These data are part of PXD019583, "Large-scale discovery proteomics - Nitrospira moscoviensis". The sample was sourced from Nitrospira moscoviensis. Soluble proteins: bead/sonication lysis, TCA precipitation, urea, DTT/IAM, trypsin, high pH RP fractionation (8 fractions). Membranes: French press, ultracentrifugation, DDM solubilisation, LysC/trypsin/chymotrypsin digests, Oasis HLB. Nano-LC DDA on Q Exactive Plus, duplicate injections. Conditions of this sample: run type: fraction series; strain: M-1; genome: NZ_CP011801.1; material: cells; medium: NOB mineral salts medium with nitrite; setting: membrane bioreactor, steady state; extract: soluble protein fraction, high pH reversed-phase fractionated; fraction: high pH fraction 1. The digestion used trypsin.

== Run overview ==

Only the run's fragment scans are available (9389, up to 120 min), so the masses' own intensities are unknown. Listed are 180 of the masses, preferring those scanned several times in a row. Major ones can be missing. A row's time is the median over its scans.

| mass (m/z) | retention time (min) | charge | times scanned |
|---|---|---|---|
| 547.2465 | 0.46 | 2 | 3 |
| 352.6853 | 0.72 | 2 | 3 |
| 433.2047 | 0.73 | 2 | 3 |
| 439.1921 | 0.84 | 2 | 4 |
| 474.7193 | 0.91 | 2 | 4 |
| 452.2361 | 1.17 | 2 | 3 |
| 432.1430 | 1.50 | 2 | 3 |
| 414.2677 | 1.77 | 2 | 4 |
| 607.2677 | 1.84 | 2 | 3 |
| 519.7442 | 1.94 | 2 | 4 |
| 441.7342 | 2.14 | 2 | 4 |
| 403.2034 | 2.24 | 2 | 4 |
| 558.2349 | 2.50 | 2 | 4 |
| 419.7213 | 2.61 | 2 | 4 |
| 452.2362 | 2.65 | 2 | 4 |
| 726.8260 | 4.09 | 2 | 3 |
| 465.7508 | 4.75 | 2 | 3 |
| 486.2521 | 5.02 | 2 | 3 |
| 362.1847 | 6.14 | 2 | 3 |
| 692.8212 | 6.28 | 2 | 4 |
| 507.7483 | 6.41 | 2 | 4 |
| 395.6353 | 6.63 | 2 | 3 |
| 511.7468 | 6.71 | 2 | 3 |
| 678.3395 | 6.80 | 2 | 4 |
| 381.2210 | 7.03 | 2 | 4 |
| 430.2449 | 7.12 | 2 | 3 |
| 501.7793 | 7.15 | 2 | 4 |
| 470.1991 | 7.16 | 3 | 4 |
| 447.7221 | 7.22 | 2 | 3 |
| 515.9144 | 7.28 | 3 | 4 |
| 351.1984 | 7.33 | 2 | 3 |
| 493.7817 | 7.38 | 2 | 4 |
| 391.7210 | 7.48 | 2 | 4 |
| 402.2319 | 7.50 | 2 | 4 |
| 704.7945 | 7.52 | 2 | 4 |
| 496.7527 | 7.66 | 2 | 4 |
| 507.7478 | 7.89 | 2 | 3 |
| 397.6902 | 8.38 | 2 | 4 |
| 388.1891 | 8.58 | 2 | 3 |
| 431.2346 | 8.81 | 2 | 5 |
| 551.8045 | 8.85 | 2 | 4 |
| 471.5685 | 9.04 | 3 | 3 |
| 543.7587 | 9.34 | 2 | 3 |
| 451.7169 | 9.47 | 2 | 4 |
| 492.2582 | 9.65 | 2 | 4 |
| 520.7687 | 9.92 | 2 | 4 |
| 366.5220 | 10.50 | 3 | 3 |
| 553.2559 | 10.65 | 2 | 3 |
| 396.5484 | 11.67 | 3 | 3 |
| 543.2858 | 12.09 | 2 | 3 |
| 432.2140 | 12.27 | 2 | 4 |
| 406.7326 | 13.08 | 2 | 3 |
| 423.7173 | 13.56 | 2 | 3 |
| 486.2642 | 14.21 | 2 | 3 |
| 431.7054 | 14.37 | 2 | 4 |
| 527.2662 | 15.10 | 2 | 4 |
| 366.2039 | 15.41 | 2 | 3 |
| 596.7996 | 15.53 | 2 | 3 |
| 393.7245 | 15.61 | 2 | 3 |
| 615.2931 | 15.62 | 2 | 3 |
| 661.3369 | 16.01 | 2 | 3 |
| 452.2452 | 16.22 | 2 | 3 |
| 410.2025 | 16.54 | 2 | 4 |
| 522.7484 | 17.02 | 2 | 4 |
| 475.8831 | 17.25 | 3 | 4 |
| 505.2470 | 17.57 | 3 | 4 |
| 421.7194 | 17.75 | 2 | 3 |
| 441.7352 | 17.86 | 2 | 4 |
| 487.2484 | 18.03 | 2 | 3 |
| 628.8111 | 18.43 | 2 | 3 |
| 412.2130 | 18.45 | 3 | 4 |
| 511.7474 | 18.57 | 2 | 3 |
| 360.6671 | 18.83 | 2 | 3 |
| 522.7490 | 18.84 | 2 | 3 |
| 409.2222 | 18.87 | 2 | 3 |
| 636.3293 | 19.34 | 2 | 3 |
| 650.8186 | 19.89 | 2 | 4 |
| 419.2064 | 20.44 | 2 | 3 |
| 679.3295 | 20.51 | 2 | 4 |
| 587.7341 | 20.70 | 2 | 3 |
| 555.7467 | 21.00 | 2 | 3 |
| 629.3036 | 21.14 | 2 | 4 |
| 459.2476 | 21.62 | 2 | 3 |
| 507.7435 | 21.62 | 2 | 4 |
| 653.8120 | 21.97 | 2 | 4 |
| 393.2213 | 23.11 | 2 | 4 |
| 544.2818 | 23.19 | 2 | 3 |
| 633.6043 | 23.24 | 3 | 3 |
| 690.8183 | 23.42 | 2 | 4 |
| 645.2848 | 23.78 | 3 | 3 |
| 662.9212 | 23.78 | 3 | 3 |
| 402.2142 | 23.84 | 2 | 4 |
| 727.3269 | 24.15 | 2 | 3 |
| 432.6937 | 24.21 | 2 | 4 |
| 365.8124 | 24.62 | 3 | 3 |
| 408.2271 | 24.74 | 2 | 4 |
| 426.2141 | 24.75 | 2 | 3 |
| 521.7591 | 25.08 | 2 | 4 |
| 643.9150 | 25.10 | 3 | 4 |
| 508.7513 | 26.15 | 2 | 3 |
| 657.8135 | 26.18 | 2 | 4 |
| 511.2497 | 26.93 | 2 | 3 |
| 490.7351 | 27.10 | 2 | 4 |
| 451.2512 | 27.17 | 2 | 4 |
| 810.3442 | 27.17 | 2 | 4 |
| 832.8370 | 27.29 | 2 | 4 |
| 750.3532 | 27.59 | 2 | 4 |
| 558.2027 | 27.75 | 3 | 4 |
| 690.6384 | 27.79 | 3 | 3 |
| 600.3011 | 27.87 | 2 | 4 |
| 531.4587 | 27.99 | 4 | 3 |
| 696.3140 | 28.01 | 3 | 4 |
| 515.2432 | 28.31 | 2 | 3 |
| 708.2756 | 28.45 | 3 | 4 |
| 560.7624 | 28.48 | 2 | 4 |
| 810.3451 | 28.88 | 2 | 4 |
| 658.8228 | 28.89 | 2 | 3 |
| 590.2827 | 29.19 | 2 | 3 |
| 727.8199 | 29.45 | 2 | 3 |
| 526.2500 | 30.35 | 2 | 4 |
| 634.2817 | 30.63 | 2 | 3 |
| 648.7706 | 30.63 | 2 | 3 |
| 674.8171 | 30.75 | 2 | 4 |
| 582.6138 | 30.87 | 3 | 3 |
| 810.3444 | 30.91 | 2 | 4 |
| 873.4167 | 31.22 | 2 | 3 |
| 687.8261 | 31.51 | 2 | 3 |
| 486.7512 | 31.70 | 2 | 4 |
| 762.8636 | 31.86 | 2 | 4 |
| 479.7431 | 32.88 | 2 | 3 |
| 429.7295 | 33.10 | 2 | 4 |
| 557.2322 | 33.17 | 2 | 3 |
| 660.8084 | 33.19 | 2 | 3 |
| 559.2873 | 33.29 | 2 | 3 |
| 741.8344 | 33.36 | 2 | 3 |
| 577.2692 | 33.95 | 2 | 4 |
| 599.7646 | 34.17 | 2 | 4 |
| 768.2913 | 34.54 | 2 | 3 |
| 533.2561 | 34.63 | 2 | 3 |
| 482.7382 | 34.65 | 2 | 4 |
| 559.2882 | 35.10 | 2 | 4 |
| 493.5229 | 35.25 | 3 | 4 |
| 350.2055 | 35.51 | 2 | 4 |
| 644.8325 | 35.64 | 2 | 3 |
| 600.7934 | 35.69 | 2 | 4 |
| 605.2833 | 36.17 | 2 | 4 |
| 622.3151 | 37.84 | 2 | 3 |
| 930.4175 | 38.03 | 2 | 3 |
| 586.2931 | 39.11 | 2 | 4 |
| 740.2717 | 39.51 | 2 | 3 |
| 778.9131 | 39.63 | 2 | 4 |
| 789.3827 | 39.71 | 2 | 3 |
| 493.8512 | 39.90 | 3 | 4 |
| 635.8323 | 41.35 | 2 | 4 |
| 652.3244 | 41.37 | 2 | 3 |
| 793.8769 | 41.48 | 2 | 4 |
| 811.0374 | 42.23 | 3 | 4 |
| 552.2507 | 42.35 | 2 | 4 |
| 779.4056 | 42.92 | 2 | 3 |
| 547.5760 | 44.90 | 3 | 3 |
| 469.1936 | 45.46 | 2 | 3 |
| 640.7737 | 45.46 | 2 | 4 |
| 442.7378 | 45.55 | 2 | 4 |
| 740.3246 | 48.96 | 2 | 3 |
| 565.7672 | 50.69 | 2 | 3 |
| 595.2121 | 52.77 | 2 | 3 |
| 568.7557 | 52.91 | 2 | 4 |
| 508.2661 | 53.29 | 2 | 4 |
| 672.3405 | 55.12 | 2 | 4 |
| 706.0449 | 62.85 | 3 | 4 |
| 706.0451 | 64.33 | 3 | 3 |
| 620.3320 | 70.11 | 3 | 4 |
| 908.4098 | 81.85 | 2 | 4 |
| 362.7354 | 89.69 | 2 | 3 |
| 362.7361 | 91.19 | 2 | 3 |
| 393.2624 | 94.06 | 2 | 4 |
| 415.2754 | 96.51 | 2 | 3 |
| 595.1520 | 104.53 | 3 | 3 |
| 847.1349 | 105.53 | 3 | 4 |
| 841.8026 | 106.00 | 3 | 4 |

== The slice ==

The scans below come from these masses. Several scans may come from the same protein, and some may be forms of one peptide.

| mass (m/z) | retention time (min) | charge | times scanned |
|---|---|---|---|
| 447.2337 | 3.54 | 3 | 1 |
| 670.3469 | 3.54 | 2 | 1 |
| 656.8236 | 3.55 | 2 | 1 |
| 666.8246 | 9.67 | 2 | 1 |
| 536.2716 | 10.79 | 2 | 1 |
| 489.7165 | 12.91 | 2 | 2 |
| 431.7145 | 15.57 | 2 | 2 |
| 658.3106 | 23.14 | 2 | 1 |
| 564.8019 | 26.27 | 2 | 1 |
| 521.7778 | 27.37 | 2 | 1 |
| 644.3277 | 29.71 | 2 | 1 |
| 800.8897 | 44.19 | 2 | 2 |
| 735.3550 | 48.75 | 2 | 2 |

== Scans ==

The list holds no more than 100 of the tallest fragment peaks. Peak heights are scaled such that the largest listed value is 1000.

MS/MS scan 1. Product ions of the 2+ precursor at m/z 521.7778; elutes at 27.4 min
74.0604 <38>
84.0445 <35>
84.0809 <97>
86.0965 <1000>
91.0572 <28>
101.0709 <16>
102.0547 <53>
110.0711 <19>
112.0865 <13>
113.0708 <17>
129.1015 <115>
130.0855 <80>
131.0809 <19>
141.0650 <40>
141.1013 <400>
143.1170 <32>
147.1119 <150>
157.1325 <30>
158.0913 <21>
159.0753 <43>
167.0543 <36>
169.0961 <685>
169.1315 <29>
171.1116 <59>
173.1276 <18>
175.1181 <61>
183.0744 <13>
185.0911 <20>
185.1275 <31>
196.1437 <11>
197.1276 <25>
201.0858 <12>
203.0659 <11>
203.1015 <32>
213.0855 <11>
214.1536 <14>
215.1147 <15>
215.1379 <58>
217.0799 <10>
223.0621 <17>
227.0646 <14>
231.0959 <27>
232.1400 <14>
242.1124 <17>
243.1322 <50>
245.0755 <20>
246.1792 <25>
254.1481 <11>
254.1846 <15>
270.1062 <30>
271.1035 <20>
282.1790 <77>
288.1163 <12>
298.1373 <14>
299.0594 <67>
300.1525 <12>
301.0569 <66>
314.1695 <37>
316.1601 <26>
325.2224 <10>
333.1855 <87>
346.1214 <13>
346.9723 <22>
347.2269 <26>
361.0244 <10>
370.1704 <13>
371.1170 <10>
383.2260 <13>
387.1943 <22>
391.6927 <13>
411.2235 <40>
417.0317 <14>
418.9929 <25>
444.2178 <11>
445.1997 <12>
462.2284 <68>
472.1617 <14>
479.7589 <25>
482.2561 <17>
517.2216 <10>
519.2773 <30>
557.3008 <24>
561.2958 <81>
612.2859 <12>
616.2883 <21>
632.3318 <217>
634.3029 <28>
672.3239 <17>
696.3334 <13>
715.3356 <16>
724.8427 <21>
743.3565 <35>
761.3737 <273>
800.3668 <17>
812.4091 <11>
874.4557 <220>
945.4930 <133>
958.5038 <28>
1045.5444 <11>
Peak labels: immonium T 74.0604, immonium E-H2O 84.0445, immonium L/I 86.0965, immonium E 102.0547, immonium R-NH3 112.0865, internal TG-CO 131.0809, internal TG-H2O 141.0650, a2 141.1013, internal AV-CO 143.1170, internal AI-CO 157.1325, y1-NH3 158.0913, internal TG 159.0753, b2 169.0961, internal AV 171.1116, y1 175.1181, internal EA-H2O 183.0744, internal AI 185.1275, internal EA 201.0858, internal ET-CO 203.1015, internal ET-H2O 213.0855, y2-NH3 215.1147, internal IE-CO 215.1379, internal ET 231.0959, y2 232.1400, internal IE 243.1322, a3 254.1846, internal ETG-H2O 270.1062, b3 282.1790, internal ETG 288.1163, internal EAV 300.1525, internal AIE 314.1695, y3-NH3 316.1601, y3 333.1855, a4 383.2260, b4 411.2235, y4-H2O 444.2178, y4-NH3 445.1997, y4 462.2284, b5 482.2561, y5 561.2958, y6 632.3318, y7-H2O 743.3565, y7 761.3737, y8 874.4557, y9 945.4930
Candidates:
#1 PAIEAVETGR [99%]

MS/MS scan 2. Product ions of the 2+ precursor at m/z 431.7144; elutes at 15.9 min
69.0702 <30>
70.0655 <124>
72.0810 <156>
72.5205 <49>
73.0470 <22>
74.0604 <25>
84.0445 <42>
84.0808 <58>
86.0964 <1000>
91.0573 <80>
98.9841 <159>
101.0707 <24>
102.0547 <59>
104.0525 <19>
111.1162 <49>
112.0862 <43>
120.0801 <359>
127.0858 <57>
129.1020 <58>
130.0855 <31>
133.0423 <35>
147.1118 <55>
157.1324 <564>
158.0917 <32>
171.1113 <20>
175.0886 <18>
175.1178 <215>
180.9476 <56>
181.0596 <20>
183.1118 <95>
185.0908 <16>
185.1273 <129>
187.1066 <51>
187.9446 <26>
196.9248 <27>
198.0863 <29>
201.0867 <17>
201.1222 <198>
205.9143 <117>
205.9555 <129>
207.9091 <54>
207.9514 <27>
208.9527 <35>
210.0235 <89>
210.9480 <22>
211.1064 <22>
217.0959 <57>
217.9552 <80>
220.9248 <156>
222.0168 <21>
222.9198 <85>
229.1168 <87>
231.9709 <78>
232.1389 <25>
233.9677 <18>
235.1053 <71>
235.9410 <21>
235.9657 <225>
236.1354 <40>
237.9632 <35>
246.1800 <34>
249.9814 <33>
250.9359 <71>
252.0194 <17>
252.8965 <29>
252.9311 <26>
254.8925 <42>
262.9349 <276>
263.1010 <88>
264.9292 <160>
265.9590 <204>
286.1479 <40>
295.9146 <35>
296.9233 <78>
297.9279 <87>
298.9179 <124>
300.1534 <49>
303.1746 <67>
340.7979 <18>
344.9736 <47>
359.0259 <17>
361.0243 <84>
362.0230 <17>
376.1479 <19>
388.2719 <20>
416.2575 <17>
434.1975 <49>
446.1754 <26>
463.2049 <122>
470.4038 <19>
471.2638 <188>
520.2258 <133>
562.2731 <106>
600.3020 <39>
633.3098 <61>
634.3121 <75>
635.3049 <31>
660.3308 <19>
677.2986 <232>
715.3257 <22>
Peak labels: immonium L/I 86.0964, immonium R-NH3 112.0862, y1-NH3 158.0917, y1 175.1178, a2 201.1222, b2-H2O 211.1064, b2 229.1168, y4 434.1975, y6 634.3121
Candidates:
#1 LDSLSGDR [65%]

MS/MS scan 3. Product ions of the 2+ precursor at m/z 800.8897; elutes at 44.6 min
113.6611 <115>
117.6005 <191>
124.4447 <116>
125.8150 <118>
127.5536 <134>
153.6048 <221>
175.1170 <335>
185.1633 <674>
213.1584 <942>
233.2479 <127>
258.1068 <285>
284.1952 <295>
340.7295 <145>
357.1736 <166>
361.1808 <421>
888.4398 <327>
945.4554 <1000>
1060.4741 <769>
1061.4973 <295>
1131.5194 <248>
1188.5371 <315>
Peak labels: y1 175.1170, a2 185.1633, b2 213.1584, internal AEG 258.1068, b3 284.1952, internal GPTT 357.1736, y3 361.1808, y8 888.4398, y9 945.4554, y10 1060.4741, y11 1131.5194, y12 1188.5371
Candidates:
#1 VLAEGAN[Deamidated]GPTTLDADR [99%]

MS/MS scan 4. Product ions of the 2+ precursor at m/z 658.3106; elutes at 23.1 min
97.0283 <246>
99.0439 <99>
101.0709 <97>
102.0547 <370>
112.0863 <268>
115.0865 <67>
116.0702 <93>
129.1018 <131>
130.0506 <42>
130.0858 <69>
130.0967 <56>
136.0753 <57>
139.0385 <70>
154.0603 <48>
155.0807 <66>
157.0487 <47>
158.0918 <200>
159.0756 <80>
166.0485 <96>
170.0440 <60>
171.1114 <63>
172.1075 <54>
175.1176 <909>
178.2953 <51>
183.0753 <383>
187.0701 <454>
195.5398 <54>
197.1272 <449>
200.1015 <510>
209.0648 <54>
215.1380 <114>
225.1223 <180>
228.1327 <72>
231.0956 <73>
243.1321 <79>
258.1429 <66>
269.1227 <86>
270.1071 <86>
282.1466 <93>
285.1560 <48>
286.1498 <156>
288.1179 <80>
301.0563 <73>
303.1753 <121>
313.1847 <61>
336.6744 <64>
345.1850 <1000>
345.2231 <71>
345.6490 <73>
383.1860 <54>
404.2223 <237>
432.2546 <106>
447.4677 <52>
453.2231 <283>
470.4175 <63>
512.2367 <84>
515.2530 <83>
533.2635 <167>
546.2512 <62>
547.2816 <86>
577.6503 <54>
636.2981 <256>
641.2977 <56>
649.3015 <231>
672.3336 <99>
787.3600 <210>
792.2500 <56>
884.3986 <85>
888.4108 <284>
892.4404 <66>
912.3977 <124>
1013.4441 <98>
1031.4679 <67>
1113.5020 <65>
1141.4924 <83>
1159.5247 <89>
Peak labels: immonium Q 101.0709, immonium E 102.0547, immonium R-NH3 112.0863, y1-NH3 158.0918, internal GE-CO 159.0756, internal IG 171.1114, y1 175.1176, internal GE 187.0701, a2 197.1272, b2 225.1223, internal ET 231.0956, internal GET-H2O 270.1071, b3 282.1466, y2-NH3 286.1498, internal GET 288.1179, y2 303.1753, y5-NH3^2 336.6744, y5^2 345.1850, y3 404.2223, y7^2 453.2231, b5 512.2367, y4-H2O 515.2530, y4 533.2635, y9^2 546.2512, prec-H2O^2 649.3015, y5-NH3 672.3336, y6-NH3 787.3600, a8 884.3986, y7-NH3 888.4108, b8 912.3977, b9 1013.4441, a10 1113.5020, b10 1141.4924
Candidates:
#1 [Gln->pyro-Glu]-QIGETDRETQR [99%]

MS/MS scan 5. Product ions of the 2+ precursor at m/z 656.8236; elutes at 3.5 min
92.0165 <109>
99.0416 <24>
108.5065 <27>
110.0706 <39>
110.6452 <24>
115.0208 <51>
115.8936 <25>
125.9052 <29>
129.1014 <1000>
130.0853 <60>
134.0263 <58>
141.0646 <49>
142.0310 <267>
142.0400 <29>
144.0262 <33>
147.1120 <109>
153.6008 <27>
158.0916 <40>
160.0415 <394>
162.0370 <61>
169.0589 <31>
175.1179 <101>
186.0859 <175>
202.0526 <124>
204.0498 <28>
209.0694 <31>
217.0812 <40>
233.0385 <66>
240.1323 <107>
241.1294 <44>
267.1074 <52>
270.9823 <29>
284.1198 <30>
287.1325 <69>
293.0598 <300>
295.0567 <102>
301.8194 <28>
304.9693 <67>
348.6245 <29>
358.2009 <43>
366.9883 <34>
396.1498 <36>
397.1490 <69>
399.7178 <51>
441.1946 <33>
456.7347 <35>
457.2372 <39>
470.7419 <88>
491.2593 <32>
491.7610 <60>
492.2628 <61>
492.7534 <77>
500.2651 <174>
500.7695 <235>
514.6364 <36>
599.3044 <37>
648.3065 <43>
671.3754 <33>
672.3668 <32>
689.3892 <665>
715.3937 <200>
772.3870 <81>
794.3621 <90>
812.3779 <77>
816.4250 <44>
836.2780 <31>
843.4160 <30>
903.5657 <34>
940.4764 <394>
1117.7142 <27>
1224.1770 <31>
Peak labels: y1-H2O 129.1014, y1-NH3 130.0853, y1 147.1120, a2 217.0812, y8^2 470.7419, y10^2 599.3044, prec-NH3^2 648.3065, y6 772.3870, y7 843.4160, y8 940.4764
Candidates:
#1 DEKPAPQREDK [75%]

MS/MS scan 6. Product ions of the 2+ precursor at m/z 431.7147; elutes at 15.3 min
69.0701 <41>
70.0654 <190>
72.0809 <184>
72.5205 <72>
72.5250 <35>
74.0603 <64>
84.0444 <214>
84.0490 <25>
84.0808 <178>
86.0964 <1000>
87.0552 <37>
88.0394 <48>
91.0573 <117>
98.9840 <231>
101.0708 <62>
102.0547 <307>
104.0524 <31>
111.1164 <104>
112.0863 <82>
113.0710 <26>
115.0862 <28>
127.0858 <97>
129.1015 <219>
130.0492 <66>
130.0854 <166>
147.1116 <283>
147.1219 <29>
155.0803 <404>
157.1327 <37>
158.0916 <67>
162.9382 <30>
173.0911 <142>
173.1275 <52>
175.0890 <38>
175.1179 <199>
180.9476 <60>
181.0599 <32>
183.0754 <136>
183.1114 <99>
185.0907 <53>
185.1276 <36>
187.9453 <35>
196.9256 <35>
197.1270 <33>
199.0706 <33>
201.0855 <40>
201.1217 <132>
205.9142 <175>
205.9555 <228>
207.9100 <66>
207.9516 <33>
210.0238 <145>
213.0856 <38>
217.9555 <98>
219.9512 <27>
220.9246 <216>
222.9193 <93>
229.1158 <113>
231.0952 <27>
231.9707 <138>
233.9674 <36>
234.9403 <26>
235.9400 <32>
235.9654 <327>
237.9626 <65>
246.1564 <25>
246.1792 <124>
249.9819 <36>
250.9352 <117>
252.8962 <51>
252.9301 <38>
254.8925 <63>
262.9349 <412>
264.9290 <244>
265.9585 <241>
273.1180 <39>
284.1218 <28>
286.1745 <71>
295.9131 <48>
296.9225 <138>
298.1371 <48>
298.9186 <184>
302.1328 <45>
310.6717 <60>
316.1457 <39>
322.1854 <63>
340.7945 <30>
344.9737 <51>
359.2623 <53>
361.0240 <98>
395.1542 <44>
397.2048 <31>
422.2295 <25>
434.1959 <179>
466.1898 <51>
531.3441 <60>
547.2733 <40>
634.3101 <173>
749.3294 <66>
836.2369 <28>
Peak labels: immonium L/I 86.0964, immonium D 88.0394, immonium R-NH3 112.0863, y1-NH3 158.0916, y1 175.1179, a2 201.1217, b2 229.1158, y2-NH3 273.1180, b3-H2O 298.1371, b3 316.1457, y4 434.1959, y5 547.2733, y6 634.3101, y7 749.3294
Candidates:
#1 LDSLSGDR [98%]

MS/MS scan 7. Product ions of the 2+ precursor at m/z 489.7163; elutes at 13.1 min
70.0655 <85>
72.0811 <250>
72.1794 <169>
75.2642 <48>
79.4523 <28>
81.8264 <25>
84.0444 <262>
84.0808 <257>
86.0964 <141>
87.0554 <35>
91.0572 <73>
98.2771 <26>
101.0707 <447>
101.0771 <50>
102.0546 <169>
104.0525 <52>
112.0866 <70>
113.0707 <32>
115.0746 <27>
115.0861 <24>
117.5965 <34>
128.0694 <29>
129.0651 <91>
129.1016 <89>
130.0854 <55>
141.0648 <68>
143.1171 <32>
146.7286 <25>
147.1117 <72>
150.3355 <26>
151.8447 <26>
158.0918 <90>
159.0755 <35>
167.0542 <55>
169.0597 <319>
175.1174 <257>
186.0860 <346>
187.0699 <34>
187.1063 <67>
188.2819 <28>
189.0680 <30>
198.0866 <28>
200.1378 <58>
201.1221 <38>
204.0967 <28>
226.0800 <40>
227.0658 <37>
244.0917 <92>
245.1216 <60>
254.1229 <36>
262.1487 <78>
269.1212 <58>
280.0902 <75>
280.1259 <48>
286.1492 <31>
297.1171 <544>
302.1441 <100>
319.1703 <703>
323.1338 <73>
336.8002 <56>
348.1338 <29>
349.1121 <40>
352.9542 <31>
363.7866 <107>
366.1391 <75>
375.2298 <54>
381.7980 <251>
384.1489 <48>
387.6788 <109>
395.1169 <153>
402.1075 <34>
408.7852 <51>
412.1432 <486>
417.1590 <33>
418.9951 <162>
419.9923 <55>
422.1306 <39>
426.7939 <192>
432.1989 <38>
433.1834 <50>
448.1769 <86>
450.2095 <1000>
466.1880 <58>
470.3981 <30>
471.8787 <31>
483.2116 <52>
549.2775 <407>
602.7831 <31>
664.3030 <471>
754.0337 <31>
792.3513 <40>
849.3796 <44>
Peak labels: immonium V 72.0811, immonium E-H2O 84.0444, immonium Q 101.0707, a1 102.0546, immonium M 104.0525, immonium R-NH3 112.0866, y1-NH3 158.0918, a2 159.0755, b2-H2O 169.0597, y1 175.1174, internal GQ 186.0860, b2 187.0699, internal MG 189.0680, internal QD 244.0917, y2-NH3 245.1216, y2 262.1487, b3-H2O 297.1171, y3-NH3 302.1441, y3 319.1703, y7-H2O^2 387.6788, b4-H2O 412.1432, y4-H2O 432.1989, y4-NH3 433.1834, y4 450.2095, y5 549.2775, y6 664.3030, y8 849.3796
Candidates:
#1 EGQDVMGSR [99%]

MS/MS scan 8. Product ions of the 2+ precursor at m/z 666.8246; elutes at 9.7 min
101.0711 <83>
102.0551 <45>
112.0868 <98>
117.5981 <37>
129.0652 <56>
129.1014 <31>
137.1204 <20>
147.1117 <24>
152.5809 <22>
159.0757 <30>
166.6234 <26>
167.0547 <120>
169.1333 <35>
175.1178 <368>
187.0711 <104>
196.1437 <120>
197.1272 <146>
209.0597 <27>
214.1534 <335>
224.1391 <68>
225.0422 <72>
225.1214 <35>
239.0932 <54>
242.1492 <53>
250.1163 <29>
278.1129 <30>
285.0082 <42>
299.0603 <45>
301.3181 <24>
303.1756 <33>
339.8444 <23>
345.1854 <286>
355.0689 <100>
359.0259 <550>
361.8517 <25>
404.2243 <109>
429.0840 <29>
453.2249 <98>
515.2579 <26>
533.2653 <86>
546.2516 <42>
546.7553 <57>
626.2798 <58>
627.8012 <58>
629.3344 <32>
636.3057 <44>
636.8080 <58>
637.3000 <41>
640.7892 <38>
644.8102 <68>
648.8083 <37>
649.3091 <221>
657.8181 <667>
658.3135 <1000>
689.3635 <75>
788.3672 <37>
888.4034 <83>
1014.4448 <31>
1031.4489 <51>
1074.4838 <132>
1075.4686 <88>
Compared with scan 4, this peptide measures about 17.03 Da heavier. Shared peaks include scan 4's y1, y2, y3, y4, y5^2, y7^2 and y9^2. Shifted by that mass: scan 4's b2 to 242.1492.
Peak labels: a1 101.0711, immonium E 102.0551, immonium R-NH3 112.0868, internal GE-CO 159.0757, y1 175.1178, internal GE 187.0711, a2 214.1534, b2-H2O 224.1391, b2-NH3 225.1214, b2 242.1492, y2 303.1756, y5^2 345.1854, y3 404.2243, y7^2 453.2249, y4-H2O 515.2579, y4 533.2653, y9^2 546.2516, y9^2+i 546.7553, b6-H2O 626.2798, prec-H2O^2 657.8181, prec-NH3^2 658.3135, y5 689.3635, y7-NH3 888.4034, y9-NH3 1074.4838
Candidates:
#1 QIGETDRETQR [99%]

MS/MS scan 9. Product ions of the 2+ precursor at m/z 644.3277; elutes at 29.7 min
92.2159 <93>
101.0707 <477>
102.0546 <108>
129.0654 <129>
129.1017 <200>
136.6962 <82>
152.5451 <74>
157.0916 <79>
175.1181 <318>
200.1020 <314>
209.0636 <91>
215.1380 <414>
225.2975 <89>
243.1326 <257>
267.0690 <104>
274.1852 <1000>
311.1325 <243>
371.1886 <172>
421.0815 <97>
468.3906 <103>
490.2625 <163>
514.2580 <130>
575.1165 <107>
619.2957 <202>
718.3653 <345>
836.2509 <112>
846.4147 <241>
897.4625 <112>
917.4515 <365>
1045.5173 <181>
Peak labels: immonium Q 101.0707, immonium E 102.0546, y1 175.1181, internal QA 200.1020, a2 215.1380, b2 243.1326, y2 274.1852, b3 371.1886, y4 490.2625, y9-H2O^2 514.2580, y5 619.2957, y6 718.3653, y7 846.4147, y8 917.4515, y9 1045.5173
Candidates:
#1 LEQAQVETDVR [99%]

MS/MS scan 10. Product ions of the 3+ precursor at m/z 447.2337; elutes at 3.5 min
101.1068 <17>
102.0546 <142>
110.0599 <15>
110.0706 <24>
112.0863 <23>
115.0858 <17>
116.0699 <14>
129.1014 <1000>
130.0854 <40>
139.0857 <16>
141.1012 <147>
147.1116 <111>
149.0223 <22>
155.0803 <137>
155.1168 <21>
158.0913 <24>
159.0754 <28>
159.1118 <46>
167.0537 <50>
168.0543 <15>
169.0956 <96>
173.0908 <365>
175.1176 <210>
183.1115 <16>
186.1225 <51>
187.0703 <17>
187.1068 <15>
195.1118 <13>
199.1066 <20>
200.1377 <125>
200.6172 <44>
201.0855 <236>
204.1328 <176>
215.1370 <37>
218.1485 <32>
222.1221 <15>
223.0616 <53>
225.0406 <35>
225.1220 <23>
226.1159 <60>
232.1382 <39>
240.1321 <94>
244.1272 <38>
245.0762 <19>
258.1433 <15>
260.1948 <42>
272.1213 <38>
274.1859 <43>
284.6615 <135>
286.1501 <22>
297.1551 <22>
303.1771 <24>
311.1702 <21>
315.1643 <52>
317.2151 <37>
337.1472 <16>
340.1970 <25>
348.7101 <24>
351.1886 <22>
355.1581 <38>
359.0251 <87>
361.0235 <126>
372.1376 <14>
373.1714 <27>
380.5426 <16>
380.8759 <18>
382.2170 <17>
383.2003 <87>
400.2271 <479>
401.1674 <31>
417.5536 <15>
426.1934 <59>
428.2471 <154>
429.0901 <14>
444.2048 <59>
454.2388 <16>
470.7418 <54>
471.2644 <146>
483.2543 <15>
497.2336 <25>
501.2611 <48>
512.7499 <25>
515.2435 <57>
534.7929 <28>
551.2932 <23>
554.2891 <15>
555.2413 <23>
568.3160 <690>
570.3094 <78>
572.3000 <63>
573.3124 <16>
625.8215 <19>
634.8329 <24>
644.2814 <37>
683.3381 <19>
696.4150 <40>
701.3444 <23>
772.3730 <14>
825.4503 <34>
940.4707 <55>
Peak labels: immonium K 101.1068, immonium E 102.0546, immonium R-NH3 112.0863, internal PA-CO 141.1012, y1-NH3 158.0913, internal PA 169.0956, a2 173.0908, y1 175.1176, internal AK 200.1377, y3^2 200.6172, b2 201.0855, internal PQ 226.1159, internal EK-H2O 240.1321, a3 244.1272, internal DE 245.0762, internal EK 258.1433, b3 272.1213, y5^2 284.6615, y2-NH3 286.1501, internal APQ 297.1551, y2 303.1771, internal AKD 315.1643, y6-NH3^2 340.1970, y6^2 348.7101, internal KDE-H2O 355.1581, internal KDE 373.1714, y10^3 380.5426, y10^3+i 380.8759, y3-H2O 382.2170, y3-NH3 383.2003, y3 400.2271, internal EAKD 444.2048, y4-NH3 454.2388, b9^2 470.7418, y4 471.2644, b5-H2O 497.2336, internal KDEK 501.2611, b5 515.2435, y9^2 534.7929, y5-NH3 551.2932, y5 568.3160, y10^2 570.3094, y11-H2O^2 625.8215, y11^2 634.8329, b6 644.2814, y6 696.4150, b7 772.3730, y7 825.4503, b9 940.4707
Candidates:
#1 AEAKDEKPAPQR [99%]

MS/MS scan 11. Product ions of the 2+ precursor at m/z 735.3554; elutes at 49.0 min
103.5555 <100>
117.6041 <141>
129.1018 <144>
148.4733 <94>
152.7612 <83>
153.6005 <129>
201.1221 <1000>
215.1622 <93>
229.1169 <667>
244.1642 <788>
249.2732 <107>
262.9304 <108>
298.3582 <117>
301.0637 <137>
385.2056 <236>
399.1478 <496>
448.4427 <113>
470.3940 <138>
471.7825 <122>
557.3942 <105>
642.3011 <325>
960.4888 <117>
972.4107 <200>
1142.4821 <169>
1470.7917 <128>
Peak labels: y1-H2O 129.1018, a2 201.1221, b2 229.1169, y2 244.1642, b4 385.2056, internal PADD 399.1478, y6 642.3011
Candidates:
#1 DIVGLSDQPADDPK [90%]

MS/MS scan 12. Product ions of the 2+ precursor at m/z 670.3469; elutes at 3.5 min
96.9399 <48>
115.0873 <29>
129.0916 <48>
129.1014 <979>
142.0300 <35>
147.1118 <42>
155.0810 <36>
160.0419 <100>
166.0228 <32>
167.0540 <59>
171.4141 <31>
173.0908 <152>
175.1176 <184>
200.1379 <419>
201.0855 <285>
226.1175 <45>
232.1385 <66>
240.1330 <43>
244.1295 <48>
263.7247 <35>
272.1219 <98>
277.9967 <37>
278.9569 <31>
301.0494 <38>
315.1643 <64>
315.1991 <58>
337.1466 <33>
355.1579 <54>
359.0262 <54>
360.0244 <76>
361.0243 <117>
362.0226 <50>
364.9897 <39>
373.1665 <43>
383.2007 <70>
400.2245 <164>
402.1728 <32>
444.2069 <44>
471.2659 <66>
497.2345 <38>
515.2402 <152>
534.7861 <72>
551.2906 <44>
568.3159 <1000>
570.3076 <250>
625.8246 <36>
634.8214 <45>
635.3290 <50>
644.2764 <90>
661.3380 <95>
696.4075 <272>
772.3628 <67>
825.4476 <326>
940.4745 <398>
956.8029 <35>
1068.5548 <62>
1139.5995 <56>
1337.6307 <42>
The same neutral mass as scan 10, in a different charge state and at about the same time. Shared peaks include that scan's y1, y4, y5, y6, y7, y9^2, y10^2 and y11^2.
Peak labels: a2 173.0908, y1 175.1176, internal AK 200.1379, b2 201.0855, internal PQ 226.1175, a3 244.1295, b3 272.1219, internal AKD 315.1643, internal KDE-H2O 355.1579, internal KDE 373.1665, y3-NH3 383.2007, b4 400.2245, internal EAKD 444.2069, y4 471.2659, b5-H2O 497.2345, b5 515.2402, y9^2 534.7861, y5-NH3 551.2906, y5 568.3159, y10^2 570.3076, y11-H2O^2 625.8246, y11^2 634.8214, y11^2+i 635.3290, b6 644.2764, prec-H2O^2 661.3380, y6 696.4075, b7 772.3628, y7 825.4476, b9 940.4745, y9 1068.5548, y10 1139.5995
Candidates:
#1 AEAKDEKPAPQR [99%]

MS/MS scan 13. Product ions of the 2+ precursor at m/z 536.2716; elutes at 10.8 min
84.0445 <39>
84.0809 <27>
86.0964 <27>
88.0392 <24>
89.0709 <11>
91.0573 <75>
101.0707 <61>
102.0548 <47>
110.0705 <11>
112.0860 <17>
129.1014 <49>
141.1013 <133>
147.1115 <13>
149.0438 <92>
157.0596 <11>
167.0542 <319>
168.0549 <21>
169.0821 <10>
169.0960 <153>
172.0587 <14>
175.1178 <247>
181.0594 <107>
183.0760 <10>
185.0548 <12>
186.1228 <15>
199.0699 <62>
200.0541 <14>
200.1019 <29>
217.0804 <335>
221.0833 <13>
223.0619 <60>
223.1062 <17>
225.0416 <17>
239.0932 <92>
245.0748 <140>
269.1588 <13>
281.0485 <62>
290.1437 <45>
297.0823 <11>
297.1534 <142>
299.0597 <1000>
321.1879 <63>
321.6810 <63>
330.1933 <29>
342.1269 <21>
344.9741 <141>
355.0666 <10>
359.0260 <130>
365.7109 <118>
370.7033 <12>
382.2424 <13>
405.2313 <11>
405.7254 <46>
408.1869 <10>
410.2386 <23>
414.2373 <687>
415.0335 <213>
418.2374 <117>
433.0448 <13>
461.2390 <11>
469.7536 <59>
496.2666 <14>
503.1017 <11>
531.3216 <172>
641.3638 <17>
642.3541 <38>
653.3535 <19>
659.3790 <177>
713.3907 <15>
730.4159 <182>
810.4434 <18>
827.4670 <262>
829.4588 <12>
Peak labels: immonium E-H2O 84.0445, immonium K-NH3 84.0809, immonium L/I 86.0964, a1 88.0392, immonium Q 101.0707, immonium E 102.0548, immonium R-NH3 112.0860, internal PA-CO 141.1013, internal PA 169.0960, y1 175.1178, internal AQ 200.1019, a2 217.0804, b2 245.0748, y2 290.1437, internal PAQ 297.1534, y5-H2O^2 321.1879, y5-NH3^2 321.6810, y5^2 330.1933, b3 342.1269, y6^2 365.7109, y7-H2O^2 405.2313, y7-NH3^2 405.7254, internal PAQI 410.2386, y7^2 414.2373, y3 418.2374, y8-H2O^2 469.7536, y4 531.3216, y5-H2O 641.3638, y5-NH3 642.3541, internal PAQIKD 653.3535, y5 659.3790, y6-NH3 713.3907, y6 730.4159, y7-NH3 810.4434, y7 827.4670
Candidates:
#1 DEPAQIKDR [99%]

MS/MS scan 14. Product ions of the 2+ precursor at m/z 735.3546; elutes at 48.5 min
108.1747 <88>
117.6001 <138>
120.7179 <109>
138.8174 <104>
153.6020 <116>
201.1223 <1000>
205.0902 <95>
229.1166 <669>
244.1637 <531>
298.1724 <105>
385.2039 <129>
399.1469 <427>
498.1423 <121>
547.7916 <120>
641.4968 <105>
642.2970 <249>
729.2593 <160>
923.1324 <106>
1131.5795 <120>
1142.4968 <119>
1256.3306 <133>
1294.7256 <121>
Same precursor as scan 11 and at about the same time. Shared peaks include scan 11's b2, b4, y2 and y6.
Peak labels: a2 201.1223, b2 229.1166, y2 244.1637, b4 385.2039, y6 642.2970
Candidates:
#1 DIVGLSDQPADDPK [90%]

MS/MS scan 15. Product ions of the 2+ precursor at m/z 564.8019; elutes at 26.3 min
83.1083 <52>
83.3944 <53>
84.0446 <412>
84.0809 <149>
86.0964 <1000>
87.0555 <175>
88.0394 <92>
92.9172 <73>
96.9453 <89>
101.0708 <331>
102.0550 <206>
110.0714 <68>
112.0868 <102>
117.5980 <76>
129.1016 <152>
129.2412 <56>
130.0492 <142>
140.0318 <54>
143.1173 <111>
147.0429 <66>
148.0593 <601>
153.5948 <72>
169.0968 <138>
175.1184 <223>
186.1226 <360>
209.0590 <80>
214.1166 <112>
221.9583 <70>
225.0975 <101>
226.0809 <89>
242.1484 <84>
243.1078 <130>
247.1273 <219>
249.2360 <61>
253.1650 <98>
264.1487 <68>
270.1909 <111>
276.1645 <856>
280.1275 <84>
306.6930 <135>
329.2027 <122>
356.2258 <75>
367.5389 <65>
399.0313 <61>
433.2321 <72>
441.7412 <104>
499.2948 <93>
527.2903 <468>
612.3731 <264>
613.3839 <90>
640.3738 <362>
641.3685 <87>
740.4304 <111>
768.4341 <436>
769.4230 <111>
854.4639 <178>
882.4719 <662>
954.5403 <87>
Peak labels: immonium E-H2O 84.0446, immonium L/I 86.0964, immonium N 87.0555, immonium Q 101.0708, immonium E 102.0550, immonium R-NH3 112.0868, y1-H2O 130.0492, y1 148.0593, internal NV-CO 186.1226, internal NV 214.1166, internal QI 242.1484, internal QN 243.1078, y2 247.1273, b2-NH3 253.1650, b4^2 264.1487, b2 270.1909, b7-NH3^2 433.2321, b7^2 441.7412, a4 499.2948, b4 527.2903, b5 640.3738, b6 768.4341, b7 882.4719
Candidates:
#1 IREQIQNVE [99%]

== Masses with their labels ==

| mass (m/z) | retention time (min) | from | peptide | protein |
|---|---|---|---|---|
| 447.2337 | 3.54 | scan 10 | AEAKDEKPAPQR | recA |
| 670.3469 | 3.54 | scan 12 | AEAKDEKPAPQR | recA |
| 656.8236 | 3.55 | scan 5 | DEKPAPQREDK (uncertain) | recA, if the peptide is right |
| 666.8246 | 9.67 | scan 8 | QIGETDRETQR | valS |
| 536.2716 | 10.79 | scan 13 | DEPAQIKDR | moaB |
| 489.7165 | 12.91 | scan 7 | EGQDVMGSR | recA |
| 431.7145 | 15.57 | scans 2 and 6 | LDSLSGDR | valS |
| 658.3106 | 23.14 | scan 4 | [Gln->pyro-Glu]-QIGETDRETQR | valS |
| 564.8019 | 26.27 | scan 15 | IREQIQNVE | Stress-induced protein (A0A0K2GD28) |
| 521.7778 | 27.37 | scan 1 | PAIEAVETGR | valS |
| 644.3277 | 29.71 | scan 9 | LEQAQVETDVR | valS |
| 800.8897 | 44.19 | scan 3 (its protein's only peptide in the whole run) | VLAEGAN[Deamidated]GPTTLDADR | gdhA (rests on one peptide) |
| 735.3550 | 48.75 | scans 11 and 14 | DIVGLSDQPADDPK | Stress-induced protein (A0A0K2GD28) |

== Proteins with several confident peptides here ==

- Scans 1, 4, 6, 8 and 9: 4 peptides of Valine--tRNA ligase (valS, A0A0K2GDE5). These scans cover residues 312-322, 385-394, 854-864 and 890-897 of its 913 residues. Scan 2 may belong here too.
- Scans 7, 10 and 12: 2 peptides of Protein RecA (recA, A0A0K2GE94). These scans cover residues 235-243 and 339-350 of its 357 residues. Scan 5 may belong here too.
- Scans 11, 14 and 15: 2 peptides of Stress-induced protein (NITMOv2_2080, A0A0K2GD28). These scans cover residues 112-125 and 281-289 of its 289 residues.